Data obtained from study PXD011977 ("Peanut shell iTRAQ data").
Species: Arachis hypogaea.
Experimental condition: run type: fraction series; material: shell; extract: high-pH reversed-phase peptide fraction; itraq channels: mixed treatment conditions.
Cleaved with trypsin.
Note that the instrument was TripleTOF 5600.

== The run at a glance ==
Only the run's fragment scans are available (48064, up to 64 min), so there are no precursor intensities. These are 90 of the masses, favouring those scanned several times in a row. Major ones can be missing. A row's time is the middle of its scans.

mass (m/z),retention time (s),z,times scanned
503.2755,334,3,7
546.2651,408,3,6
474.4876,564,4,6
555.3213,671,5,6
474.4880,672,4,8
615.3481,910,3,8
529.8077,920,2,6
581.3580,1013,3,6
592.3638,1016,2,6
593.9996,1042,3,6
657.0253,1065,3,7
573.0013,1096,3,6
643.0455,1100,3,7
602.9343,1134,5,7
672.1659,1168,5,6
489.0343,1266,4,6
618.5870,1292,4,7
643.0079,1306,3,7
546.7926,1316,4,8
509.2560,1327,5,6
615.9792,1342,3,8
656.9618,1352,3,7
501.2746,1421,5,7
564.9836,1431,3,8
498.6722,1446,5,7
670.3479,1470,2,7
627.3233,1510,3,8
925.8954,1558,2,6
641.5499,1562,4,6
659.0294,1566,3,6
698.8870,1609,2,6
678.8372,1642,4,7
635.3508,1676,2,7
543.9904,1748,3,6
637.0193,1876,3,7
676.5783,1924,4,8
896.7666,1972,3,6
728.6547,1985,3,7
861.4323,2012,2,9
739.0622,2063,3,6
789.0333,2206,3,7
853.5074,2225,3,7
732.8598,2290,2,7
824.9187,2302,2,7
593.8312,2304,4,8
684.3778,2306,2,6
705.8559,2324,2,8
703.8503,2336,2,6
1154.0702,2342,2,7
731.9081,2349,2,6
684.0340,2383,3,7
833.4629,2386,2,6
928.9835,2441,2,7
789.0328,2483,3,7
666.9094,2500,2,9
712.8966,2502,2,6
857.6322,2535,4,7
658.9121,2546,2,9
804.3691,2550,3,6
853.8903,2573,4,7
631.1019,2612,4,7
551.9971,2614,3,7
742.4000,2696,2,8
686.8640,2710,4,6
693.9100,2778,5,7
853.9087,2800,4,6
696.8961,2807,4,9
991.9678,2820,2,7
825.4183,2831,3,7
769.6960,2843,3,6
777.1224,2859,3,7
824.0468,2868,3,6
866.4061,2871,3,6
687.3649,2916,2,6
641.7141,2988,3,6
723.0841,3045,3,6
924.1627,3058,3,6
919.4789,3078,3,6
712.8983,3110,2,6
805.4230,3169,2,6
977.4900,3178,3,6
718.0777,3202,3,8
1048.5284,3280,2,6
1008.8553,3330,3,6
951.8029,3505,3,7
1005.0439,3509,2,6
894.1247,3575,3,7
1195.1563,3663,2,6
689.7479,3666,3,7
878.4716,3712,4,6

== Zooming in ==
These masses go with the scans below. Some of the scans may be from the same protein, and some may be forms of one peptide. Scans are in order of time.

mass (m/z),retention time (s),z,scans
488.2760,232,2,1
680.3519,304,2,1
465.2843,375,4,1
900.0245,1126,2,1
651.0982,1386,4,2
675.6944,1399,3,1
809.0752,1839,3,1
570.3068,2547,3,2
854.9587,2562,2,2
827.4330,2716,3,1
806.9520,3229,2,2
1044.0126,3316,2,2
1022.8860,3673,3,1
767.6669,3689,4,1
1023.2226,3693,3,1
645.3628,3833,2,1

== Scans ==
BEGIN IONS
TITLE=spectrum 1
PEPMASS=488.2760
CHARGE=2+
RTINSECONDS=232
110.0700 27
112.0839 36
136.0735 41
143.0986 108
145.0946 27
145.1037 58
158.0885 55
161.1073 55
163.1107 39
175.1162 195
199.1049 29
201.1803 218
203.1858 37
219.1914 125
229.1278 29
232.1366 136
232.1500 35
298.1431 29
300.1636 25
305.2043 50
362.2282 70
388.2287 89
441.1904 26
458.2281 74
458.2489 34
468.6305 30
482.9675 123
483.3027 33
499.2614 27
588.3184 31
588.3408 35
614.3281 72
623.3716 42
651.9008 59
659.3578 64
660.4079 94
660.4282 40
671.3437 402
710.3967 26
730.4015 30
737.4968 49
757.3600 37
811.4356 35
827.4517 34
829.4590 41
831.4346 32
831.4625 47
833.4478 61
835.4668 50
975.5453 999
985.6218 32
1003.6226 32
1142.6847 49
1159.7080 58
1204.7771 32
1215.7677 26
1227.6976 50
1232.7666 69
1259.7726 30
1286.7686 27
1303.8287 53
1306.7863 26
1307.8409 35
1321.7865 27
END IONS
Shortlist:
#1 (itraq8)-GPEAAAR (0.90)
Source protein: AAA+ ATPase domain-containing protein (Ahy_A06g027839, A0A445CPZ1)
Explained peaks: immonium R-NH3 at 112.08 | y1-NH3 at 158.09 | y1 at 175.12 | y2-NH3 at 229.13 | y3-NH3 at 300.16 | b1 at 362.23 | y4 at 388.23 | y5-H2O at 499.26 | b3 at 588.32 | y6 at 614.33 | b4 at 659.36 | b5 at 730.40 | p at 975.55

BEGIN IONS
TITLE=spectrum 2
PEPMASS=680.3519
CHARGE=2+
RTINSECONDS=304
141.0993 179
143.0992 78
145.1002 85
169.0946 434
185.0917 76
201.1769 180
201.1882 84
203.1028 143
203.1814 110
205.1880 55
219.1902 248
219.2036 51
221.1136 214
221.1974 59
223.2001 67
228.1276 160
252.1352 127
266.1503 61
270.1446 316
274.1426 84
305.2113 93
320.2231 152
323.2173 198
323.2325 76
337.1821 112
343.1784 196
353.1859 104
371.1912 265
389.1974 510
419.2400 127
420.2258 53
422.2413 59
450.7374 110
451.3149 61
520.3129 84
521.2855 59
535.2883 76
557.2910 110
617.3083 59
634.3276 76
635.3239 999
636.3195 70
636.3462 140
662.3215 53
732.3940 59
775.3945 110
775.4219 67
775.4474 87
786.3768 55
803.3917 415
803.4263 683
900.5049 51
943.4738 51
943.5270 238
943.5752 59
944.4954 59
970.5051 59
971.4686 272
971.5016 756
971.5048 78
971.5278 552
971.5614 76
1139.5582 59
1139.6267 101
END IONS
Shortlist:
#1 (itraq8)-NTDPAPAPATT (0.98)
Source protein: Water stress and hypersensitive response domain-containing protein (Ahy_A04g018088, A0A445DCU0)
Explained peaks: y2-H2O at 203.10 | y2 at 221.11 | internal-PAT-H2O at 252.14 | internal-PAP at 266.15 | internal-PAT at 270.14 | y3-H2O at 274.14 | whole tag at 305.21 | y4-H2O at 371.19 | y4 at 389.20 | b2 at 520.31 | y6 at 557.29 | b3-H2O at 617.31 | b3 at 635.32 | b4 at 732.39 | a5 at 775.42 | b5 at 803.43 | b7 at 971.50

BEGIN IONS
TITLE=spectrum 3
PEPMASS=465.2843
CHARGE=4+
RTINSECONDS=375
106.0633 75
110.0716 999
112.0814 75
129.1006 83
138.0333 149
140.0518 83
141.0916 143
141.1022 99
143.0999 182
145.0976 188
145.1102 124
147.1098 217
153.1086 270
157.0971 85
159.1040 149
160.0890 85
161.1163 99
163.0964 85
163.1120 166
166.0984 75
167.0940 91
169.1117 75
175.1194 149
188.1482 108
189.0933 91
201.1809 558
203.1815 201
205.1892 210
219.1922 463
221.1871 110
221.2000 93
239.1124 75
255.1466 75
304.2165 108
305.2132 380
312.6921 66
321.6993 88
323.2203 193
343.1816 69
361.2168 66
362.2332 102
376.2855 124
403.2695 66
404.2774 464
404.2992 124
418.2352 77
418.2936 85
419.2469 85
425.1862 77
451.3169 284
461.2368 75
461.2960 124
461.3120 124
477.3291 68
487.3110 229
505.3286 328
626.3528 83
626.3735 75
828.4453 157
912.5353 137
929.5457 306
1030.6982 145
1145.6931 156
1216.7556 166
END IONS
Shortlist:
#1 (itraq8)-VTHADFK(itraq8)K(itraq8) (0.99)
Source protein: AAA+ ATPase domain-containing protein (Ahy_A06g027839, A0A445CPZ1)
Explained peaks: immonium H at 110.07 | whole tag at 305.21 | b3-H2O++ at 312.69 | b3++ at 321.70 | a1 at 376.29 | b1 at 404.28 | y1 at 451.32 | a2 at 477.33 | b2-H2O at 487.31 | b2 at 505.33 | b5 at 828.45 | y3 at 1030.70 | y4 at 1145.69 | y5 at 1216.76

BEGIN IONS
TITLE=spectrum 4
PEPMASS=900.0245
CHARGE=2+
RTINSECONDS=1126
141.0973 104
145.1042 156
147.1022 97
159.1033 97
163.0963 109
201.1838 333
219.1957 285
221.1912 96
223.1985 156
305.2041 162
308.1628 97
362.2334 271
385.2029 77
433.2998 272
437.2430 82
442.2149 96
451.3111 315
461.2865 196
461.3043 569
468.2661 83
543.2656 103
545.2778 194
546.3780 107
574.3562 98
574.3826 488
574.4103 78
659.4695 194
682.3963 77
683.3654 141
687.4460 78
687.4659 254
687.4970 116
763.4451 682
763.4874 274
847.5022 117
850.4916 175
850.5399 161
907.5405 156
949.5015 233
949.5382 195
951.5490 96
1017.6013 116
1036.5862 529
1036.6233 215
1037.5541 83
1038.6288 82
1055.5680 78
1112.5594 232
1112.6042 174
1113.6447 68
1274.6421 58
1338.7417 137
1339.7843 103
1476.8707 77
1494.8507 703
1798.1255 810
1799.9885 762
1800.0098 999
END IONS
Shortlist:
#1 (itraq8)-GVILYGEPGTGK(itraq8) (0.99)
Source protein: AAA+ ATPase domain-containing protein (Ahy_A06g027839, A0A445CPZ1)
Explained peaks: b1 at 362.23 | a2 at 433.30 | y1 at 451.31 | b2 at 461.30 | a3 at 546.38 | b3 at 574.38 | a4 at 659.47 | b4 at 687.47 | y5 at 763.45 | b5 at 850.54 | b6 at 907.54 | y7 at 949.54 | b7 at 1036.59 | y8 at 1112.60 | y10 at 1338.74

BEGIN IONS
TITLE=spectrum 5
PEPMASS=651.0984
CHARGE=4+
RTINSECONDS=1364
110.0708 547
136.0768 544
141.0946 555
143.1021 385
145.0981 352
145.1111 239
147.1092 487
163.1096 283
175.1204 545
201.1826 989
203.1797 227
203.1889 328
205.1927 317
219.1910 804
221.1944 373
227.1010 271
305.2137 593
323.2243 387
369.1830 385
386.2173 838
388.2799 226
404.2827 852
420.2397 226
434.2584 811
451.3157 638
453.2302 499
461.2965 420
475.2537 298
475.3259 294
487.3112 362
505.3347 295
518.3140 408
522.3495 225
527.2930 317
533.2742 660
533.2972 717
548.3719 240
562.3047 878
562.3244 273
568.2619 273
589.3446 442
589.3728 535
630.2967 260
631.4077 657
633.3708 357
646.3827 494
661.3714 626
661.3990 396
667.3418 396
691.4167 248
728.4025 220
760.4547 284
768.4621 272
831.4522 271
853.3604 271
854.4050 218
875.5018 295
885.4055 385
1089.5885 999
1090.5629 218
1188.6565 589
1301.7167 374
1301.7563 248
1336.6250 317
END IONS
Shortlist:
#1 (itraq8)-VANM(ox)PK(itraq8)PEASVADVDFMR (0.90)
Source protein: Water stress and hypersensitive response domain-containing protein (Ahy_A04g018088, A0A445DCU0)
Explained peaks: y1 at 175.12 | whole tag at 305.21 | b1 at 404.28 | y3 at 453.23 | b2 at 475.33 | y4 at 568.26 | b3 at 589.37 | b6++ at 633.37 | y17-H2O++ at 1090.56 | y12 at 1336.63

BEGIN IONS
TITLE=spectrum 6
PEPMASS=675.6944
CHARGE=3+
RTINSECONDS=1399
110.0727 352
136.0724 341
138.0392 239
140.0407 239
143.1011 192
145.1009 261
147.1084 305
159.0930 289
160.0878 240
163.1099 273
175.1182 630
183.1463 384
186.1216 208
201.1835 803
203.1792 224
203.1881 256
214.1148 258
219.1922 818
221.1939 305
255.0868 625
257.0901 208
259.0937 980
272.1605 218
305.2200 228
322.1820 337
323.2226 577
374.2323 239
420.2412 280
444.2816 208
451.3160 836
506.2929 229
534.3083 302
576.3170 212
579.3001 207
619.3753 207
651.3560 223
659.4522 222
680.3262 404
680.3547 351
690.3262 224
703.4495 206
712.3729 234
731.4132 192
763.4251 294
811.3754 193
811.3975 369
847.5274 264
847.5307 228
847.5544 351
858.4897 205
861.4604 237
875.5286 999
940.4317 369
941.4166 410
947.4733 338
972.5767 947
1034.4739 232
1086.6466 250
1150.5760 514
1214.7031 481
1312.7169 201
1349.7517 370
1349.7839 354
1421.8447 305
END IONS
Shortlist:
#1 (itraq8)-RVVSEPIEMTQEFR (0.99)
Source protein: NADH dehydrogenase [ubiquinone] iron-sulfur protein 3 (nad9, A0A8F3BV91)
Explained peaks: y1 at 175.12 | y2 at 322.18 | y4 at 579.30 | b3 at 659.45 | y5 at 680.33 | y6 at 811.38 | a5 at 847.53 | b5-NH3 at 858.49 | b5 at 875.53 | y7 at 940.43 | b6 at 972.58 | y9 at 1150.58 | b8 at 1214.70

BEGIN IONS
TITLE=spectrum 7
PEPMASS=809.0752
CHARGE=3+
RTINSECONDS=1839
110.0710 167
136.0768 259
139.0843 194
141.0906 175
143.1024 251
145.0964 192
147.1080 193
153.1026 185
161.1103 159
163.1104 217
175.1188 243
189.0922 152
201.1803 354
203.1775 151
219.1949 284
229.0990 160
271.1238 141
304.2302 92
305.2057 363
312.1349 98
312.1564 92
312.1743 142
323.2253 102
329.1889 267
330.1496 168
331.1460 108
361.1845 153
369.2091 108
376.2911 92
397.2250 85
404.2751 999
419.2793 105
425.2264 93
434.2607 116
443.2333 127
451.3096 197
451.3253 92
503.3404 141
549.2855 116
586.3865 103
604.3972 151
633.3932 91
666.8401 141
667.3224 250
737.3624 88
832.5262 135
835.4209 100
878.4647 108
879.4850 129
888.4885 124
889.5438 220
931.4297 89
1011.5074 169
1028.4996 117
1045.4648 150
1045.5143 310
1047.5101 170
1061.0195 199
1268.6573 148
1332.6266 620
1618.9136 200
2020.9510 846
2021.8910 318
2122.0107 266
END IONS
Shortlist: unknown

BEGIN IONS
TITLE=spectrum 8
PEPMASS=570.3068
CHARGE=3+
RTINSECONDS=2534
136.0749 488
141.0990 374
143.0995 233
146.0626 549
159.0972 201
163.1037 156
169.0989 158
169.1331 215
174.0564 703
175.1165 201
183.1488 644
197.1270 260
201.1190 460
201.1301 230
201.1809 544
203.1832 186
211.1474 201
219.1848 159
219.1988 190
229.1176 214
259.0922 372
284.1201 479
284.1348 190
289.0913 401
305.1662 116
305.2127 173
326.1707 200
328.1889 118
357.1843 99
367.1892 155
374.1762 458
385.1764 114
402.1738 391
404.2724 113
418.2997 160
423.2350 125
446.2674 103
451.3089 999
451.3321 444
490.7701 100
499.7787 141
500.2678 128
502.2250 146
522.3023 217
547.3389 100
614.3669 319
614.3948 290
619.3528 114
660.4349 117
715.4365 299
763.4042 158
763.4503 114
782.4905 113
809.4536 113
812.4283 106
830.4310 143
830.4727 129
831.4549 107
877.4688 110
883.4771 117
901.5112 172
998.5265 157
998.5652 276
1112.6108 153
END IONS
Shortlist:
#1 (ac)-MDIVPIPADTYK(itraq8) (0.99)
Source protein: Pyrroline-5-carboxylate reductase (Ahy_A06g026881, A0A445CM34)
Explained peaks: immonium Y at 136.07 | a1 at 146.06 | b1 at 174.06 | b2 at 289.09 | internal-DIV at 328.19 | a3 at 374.18 | internal-PADT at 385.18 | b3 at 402.17 | y1 at 451.33 | y6-H2O++ at 490.77 | y6++ at 499.78 | y2 at 614.39 | y3 at 715.44 | y4 at 830.47 | y5-H2O at 883.48 | y5 at 901.51 | y6 at 998.57

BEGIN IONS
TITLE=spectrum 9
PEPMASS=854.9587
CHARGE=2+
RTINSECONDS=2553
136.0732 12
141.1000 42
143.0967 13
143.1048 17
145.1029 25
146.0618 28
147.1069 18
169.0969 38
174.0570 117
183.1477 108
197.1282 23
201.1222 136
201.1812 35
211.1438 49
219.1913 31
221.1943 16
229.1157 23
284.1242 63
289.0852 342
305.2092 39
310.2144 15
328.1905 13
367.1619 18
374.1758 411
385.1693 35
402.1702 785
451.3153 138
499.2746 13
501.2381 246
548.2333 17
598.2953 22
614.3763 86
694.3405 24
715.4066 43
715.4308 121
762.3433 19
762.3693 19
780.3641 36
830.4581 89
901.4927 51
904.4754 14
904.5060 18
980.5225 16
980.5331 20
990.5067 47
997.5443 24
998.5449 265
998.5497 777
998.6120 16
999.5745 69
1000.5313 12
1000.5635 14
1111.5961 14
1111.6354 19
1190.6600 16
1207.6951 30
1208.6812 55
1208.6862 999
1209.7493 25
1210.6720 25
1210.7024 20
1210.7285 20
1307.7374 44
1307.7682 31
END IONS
The same neutral mass as scan 8, at another charge and at about the same time. The peaks in common include scan 8's b1, b2, b3, y3, y4, y5 and y6.
Shortlist:
#1 (ac)-MDIVPIPADTYK(itraq8) (0.99)
Source protein: Pyrroline-5-carboxylate reductase (Ahy_A06g026881, A0A445CM34)
Explained peaks: immonium Y at 136.07 | a1 at 146.06 | internal-PA at 169.10 | b1 at 174.06 | internal-PI-CO at 183.15 | internal-VP at 197.13 | internal-PI at 211.14 | internal-PAD at 284.12 | b2 at 289.09 | internal-IVP at 310.21 | a3 at 374.18 | internal-PADT at 385.17 | b3 at 402.17 | y1 at 451.32 | b4 at 501.24 | internal-PADTY at 548.23 | b5 at 598.30 | y2 at 614.38 | y3 at 715.43 | y4 at 830.46 | y5 at 901.49 | y6-H2O at 980.53 | y6 at 998.54 | y7 at 1111.64 | y8-H2O at 1190.66 | y8 at 1208.68 | y9 at 1307.74

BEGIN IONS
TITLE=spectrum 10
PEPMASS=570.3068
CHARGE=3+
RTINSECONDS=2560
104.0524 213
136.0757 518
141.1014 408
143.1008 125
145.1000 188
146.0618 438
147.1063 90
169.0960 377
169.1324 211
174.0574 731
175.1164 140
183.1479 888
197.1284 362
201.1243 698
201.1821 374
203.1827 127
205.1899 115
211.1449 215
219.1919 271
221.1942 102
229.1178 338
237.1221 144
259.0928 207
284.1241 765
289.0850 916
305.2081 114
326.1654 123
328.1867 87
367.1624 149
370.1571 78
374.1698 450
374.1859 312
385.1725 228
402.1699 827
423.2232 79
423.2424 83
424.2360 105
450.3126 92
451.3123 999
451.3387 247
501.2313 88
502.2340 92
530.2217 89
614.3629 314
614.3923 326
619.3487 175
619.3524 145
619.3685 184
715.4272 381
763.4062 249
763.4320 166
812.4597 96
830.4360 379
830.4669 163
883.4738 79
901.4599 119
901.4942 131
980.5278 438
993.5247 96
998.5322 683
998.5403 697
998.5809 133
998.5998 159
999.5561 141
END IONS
The same precursor as scan 8 and at about the same time. The peaks in common include that scan's b1, b2, b3, y2, y3, y4 and y5.
Shortlist:
#1 (ac)-MDIVPIPADTYK(itraq8) (0.99)
Source protein: Pyrroline-5-carboxylate reductase (Ahy_A06g026881, A0A445CM34)
Explained peaks: immonium M at 104.05 | immonium Y at 136.08 | internal-PA-CO at 141.10 | a1 at 146.06 | internal-PA at 169.10 | internal-VP-CO at 169.13 | b1 at 174.06 | internal-PI-CO at 183.15 | internal-VP at 197.13 | internal-DI-CO at 201.12 | internal-PI at 211.14 | internal-DI at 229.12 | internal-PAD at 284.12 | b2 at 289.09 | internal-DIV at 328.19 | a3 at 374.17 | internal-PADT at 385.17 | b3 at 402.17 | y1 at 451.31 | b4 at 501.23 | y2 at 614.39 | y3 at 715.43 | y4-H2O at 812.46 | y4 at 830.47 | y5-H2O at 883.47 | y5 at 901.49 | y6-H2O at 980.53 | y6 at 998.54

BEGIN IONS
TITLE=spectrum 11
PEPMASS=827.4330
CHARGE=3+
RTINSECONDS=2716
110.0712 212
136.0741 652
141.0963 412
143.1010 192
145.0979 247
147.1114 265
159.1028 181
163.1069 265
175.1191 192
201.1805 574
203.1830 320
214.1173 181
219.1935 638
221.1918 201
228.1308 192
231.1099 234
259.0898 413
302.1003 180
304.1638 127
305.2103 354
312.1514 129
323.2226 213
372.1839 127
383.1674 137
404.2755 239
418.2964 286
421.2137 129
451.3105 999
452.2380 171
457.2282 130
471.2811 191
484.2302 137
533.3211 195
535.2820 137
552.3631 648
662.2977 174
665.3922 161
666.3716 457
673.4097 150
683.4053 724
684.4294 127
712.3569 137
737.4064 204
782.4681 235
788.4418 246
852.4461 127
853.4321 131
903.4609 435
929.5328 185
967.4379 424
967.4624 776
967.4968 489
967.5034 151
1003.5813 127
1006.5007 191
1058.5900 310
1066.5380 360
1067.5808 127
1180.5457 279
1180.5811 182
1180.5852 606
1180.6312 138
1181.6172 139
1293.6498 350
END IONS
Shortlist:
#1 (itraq8)-M(ox)TLADDVNLEEFVMTK(itraq8) (0.99)
Source protein: AAA+ ATPase domain-containing protein (Ahy_A06g027839, A0A445CPZ1)
Explained peaks: whole tag at 305.21 | y1 at 451.31 | b1 at 452.24 | b2-H2O at 535.28 | y2 at 552.36 | y3-H2O at 665.39 | b3 at 666.37 | b4-CH4SO at 673.41 | y3 at 683.41 | b4 at 737.41 | y4 at 782.47 | b5-CH4SO at 788.44 | b5 at 852.45 | b6-CH4SO at 903.46 | y5 at 929.53 | b6 at 967.46 | y15-NH3++ at 1006.50 | y6 at 1058.59 | b7 at 1066.54 | b8 at 1180.58 | b9 at 1293.65

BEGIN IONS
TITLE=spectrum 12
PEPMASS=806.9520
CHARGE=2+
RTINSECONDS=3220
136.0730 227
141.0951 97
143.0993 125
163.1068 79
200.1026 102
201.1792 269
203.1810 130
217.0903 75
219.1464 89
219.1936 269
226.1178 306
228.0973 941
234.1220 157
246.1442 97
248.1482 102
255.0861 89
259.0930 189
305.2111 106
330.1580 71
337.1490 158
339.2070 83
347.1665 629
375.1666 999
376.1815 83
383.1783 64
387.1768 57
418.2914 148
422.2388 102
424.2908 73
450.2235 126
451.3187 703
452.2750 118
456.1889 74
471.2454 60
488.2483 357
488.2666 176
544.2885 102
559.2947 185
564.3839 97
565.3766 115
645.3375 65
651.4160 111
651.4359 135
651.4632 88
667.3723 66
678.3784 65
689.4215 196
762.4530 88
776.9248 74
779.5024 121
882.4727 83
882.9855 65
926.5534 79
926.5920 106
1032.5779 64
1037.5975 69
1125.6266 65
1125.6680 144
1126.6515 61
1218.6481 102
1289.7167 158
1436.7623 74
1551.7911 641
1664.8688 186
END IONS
Shortlist:
#1 (ac)-ANFLAQFQSIK(itraq8) (0.99)
Source protein: Trafficking protein particle complex II-specific subunit 130 homolog (Ahy_B08g092787, A0A444Y4L4)
Explained peaks: a2 at 200.10 | b2 at 228.10 | whole tag at 305.21 | a3 at 347.17 | b3 at 375.17 | y1 at 451.32 | b4 at 488.25 | b5 at 559.29 | y3 at 651.44 | y4-NH3 at 762.45 | y4 at 779.50 | y5 at 926.55 | y6-NH3 at 1037.60 | y7 at 1125.67

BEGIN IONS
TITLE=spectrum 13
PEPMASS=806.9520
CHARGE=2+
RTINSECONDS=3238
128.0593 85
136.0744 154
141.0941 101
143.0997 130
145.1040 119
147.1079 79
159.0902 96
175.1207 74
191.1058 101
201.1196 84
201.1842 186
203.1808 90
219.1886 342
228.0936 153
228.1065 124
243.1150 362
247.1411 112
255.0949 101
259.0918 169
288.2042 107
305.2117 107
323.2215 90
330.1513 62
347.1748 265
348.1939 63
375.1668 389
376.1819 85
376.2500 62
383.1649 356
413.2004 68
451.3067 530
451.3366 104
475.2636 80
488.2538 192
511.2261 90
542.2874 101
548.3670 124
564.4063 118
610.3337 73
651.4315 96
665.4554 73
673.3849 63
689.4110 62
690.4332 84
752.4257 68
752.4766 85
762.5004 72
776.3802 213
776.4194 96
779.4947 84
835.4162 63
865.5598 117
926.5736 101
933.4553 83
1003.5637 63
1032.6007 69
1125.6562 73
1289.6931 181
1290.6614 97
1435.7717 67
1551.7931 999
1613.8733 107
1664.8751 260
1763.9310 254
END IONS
Same precursor as scan 12 and at about the same time. The peaks in common include scan 12's b2, b3, b4, y3, y4, y5 and y7.
Shortlist:
#1 (ac)-ANFLAQFQSIK(itraq8) (0.99)
Source protein: Trafficking protein particle complex II-specific subunit 130 homolog (Ahy_B08g092787, A0A444Y4L4)
Explained peaks: b2 at 228.09 | whole tag at 305.21 | a3 at 347.17 | b3 at 375.17 | b4 at 488.25 | y2 at 564.41 | y3 at 651.43 | y4 at 779.49 | y5 at 926.57 | y7 at 1125.66

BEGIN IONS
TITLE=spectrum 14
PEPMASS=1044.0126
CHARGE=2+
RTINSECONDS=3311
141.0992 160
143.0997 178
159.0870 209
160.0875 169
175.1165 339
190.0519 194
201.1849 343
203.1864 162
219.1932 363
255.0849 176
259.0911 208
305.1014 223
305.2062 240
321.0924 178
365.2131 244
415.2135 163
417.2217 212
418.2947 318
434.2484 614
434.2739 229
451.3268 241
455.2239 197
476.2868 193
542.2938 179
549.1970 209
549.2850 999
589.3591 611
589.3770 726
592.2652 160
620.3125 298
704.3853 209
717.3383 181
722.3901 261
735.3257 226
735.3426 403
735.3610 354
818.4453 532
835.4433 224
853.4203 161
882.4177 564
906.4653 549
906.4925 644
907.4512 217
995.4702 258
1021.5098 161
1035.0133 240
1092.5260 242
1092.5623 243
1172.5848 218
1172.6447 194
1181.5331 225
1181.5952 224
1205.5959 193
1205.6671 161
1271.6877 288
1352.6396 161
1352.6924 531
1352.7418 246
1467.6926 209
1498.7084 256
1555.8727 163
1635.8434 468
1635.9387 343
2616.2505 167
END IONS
Shortlist:
#1 (itraq8)-EDADFLADAMDLTLSR (0.99)
Source protein: alanine--glyoxylate transaminase (Ahy_B02g061478, A0A445AL94)
Explained peaks: y1 at 175.12 | b1 at 434.25 | y4 at 476.29 | b2 at 549.29 | y5 at 589.36 | b3 at 620.31 | y6 at 704.39 | b4-H2O at 717.34 | b4 at 735.34 | y7 at 835.44 | b5 at 882.42 | y8 at 906.47 | y9 at 1021.51 | p-H2O++ at 1035.01 | y10 at 1092.53 | b8 at 1181.53 | y11 at 1205.60 | y12 at 1352.69 | y13 at 1467.69

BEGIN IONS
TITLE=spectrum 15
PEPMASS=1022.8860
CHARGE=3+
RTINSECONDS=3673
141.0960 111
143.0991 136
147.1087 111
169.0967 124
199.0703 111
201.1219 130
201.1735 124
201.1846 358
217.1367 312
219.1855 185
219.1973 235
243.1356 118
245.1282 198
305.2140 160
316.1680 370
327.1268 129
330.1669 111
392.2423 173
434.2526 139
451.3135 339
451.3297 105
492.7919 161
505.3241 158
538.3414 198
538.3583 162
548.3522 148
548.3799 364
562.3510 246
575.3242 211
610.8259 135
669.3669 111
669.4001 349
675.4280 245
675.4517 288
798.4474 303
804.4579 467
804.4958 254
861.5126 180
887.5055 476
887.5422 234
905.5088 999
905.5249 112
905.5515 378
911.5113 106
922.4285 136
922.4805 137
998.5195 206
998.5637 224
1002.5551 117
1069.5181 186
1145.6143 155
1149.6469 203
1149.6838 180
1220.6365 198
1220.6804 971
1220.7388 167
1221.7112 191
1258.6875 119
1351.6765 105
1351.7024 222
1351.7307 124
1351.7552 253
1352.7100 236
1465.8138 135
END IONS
Shortlist:
#1 (itraq8)-SLGLETPFAMIAGSELFSLEMSK(itraq8) (0.99)
Source protein: RuvB-like helicase (Ahy_B07g088865, A0A444YFM1)
Explained peaks: whole tag at 305.21 | internal-PFA at 316.17 | internal-SEL at 330.17 | b1 at 392.24 | y1 at 451.31 | b2 at 505.32 | y2 at 538.36 | b3 at 562.35 | y3 at 669.40 | b4 at 675.43 | y4 at 798.45 | b6-H2O at 887.51 | b6 at 905.52 | y5 at 911.51 | y6 at 998.56 | y7 at 1145.61 | b8 at 1149.65 | b9 at 1220.68 | y8 at 1258.69 | b10 at 1351.73

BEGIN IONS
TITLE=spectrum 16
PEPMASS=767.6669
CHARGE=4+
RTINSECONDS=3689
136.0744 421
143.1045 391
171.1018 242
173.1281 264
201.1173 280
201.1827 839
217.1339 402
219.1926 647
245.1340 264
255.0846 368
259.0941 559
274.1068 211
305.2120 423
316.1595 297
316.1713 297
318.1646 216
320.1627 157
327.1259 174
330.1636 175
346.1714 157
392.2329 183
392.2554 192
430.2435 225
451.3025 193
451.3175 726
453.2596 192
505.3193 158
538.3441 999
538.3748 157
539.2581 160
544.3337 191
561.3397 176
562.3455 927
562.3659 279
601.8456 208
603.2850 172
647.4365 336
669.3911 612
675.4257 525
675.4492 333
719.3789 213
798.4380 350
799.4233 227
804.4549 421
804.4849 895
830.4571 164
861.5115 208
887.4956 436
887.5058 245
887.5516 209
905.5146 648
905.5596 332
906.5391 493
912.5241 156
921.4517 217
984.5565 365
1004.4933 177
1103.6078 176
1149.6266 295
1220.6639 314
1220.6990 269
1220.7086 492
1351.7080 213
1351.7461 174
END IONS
Shortlist:
#1 (itraq8)-SLGLETPFAMIAGSELFSLEMSK(itraq8) isolated at M+1 (0.99)
Source protein: RuvB-like helicase (Ahy_B07g088865, A0A444YFM1)
Explained peaks: whole tag at 305.21 | internal-SEL at 330.16 | internal-TPF at 346.17 | y1 at 451.32 | b2 at 505.32 | y2 at 538.34 | b3-H2O at 544.33 | b3 at 562.35 | a4 at 647.44 | y3 at 669.39 | b4 at 675.43 | y4 at 798.44 | b5 at 804.48 | b6-H2O at 887.51 | b6 at 905.51 | b7-H2O at 984.56 | b8 at 1149.63 | b9 at 1220.70 | b10 at 1351.71

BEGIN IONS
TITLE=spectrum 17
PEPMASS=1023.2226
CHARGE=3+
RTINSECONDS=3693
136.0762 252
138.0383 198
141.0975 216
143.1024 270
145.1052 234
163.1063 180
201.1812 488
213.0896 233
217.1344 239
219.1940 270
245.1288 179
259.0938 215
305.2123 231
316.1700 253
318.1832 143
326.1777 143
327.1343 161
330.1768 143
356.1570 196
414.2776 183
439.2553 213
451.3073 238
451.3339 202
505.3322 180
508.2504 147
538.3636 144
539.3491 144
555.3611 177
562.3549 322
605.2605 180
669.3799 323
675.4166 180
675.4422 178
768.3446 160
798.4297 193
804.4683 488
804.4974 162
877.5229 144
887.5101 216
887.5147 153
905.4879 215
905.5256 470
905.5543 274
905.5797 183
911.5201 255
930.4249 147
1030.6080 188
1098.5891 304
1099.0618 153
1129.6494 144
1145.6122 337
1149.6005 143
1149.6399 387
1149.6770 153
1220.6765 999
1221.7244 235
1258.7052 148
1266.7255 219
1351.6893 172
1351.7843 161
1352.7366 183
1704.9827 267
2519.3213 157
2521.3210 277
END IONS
Shortlist:
#1 (itraq8)-SLGLETPFAMIAGSELFSLEMSK(itraq8) isolated at M+1 (0.99)
Source protein: RuvB-like helicase (Ahy_B07g088865, A0A444YFM1)
Explained peaks: whole tag at 305.21 | internal-AMI at 316.17 | b2 at 505.33 | b3 at 562.35 | y3 at 669.38 | b4 at 675.44 | y4 at 798.43 | b5 at 804.47 | a6 at 877.52 | b6-H2O at 887.51 | b6 at 905.53 | y5 at 911.52 | y7 at 1145.61 | b8 at 1149.64 | b9 at 1220.68 | y8 at 1258.71

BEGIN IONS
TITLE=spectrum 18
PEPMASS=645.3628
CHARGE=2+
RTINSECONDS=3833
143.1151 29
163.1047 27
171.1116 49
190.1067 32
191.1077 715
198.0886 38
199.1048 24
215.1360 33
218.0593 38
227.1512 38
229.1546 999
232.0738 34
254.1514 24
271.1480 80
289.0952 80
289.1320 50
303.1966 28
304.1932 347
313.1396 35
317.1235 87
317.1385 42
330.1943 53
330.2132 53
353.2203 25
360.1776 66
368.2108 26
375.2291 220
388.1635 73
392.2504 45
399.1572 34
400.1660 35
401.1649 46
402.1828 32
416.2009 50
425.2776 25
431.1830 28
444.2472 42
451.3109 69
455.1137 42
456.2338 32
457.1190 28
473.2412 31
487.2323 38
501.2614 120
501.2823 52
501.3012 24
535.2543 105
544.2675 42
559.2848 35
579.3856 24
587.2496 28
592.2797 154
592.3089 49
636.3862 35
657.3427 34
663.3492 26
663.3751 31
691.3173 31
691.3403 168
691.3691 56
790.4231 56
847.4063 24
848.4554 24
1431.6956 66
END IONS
Shortlist: not identified

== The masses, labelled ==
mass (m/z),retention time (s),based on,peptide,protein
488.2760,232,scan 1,(itraq8)-GPEAAAR,AAA+ ATPase domain-containing protein (A0A445CPZ1)
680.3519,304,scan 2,(itraq8)-NTDPAPAPATT,Water stress and hypersensitive response domain-containing protein (A0A445DCU0)
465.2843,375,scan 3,(itraq8)-VTHADFK(itraq8)K(itraq8),AAA+ ATPase domain-containing protein (A0A445CPZ1)
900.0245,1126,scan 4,(itraq8)-GVILYGEPGTGK(itraq8),AAA+ ATPase domain-containing protein (A0A445CPZ1)
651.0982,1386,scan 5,(itraq8)-VANM(ox)PK(itraq8)PEASVADVDFMR,Water stress and hypersensitive response domain-containing protein (A0A445DCU0)
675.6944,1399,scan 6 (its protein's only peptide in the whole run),(itraq8)-RVVSEPIEMTQEFR,nad9 (rests on one peptide)
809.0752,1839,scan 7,not assigned,-
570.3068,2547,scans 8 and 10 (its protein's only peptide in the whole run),(ac)-MDIVPIPADTYK(itraq8),Pyrroline-5-carboxylate reductase (A0A445CM34) (rests on one peptide)
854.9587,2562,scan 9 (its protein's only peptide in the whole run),(ac)-MDIVPIPADTYK(itraq8),Pyrroline-5-carboxylate reductase (A0A445CM34) (rests on one peptide)
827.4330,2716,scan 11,(itraq8)-M(ox)TLADDVNLEEFVMTK(itraq8),AAA+ ATPase domain-containing protein (A0A445CPZ1)
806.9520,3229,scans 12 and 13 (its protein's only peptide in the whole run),(ac)-ANFLAQFQSIK(itraq8),Trafficking protein particle complex II-specific subunit 130 homolog (A0A444Y4L4) (rests on one peptide)
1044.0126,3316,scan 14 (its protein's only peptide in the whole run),(itraq8)-EDADFLADAMDLTLSR,alanine--glyoxylate transaminase (A0A445AL94) (rests on one peptide)
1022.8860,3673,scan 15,(itraq8)-SLGLETPFAMIAGSELFSLEMSK(itraq8),RuvB-like helicase (A0A444YFM1)
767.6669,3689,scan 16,(itraq8)-SLGLETPFAMIAGSELFSLEMSK(itraq8) isolated at M+1,RuvB-like helicase (A0A444YFM1)
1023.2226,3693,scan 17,(itraq8)-SLGLETPFAMIAGSELFSLEMSK(itraq8) isolated at M+1,RuvB-like helicase (A0A444YFM1)
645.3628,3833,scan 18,not assigned,-

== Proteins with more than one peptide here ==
- Scans 1, 3, 4 and 11: 4 peptides of AAA+ ATPase domain-containing protein (Ahy_A06g027839, A0A445CPZ1). These scans cover residues 48-54, 227-238, 378-393 and 420-427 of its 446 residues.
- Scans 2 and 5: 2 peptides of Water stress and hypersensitive response domain-containing protein (Ahy_A04g018088, A0A445DCU0). These scans cover residues 43-60 and 184-194 of its 194 residues.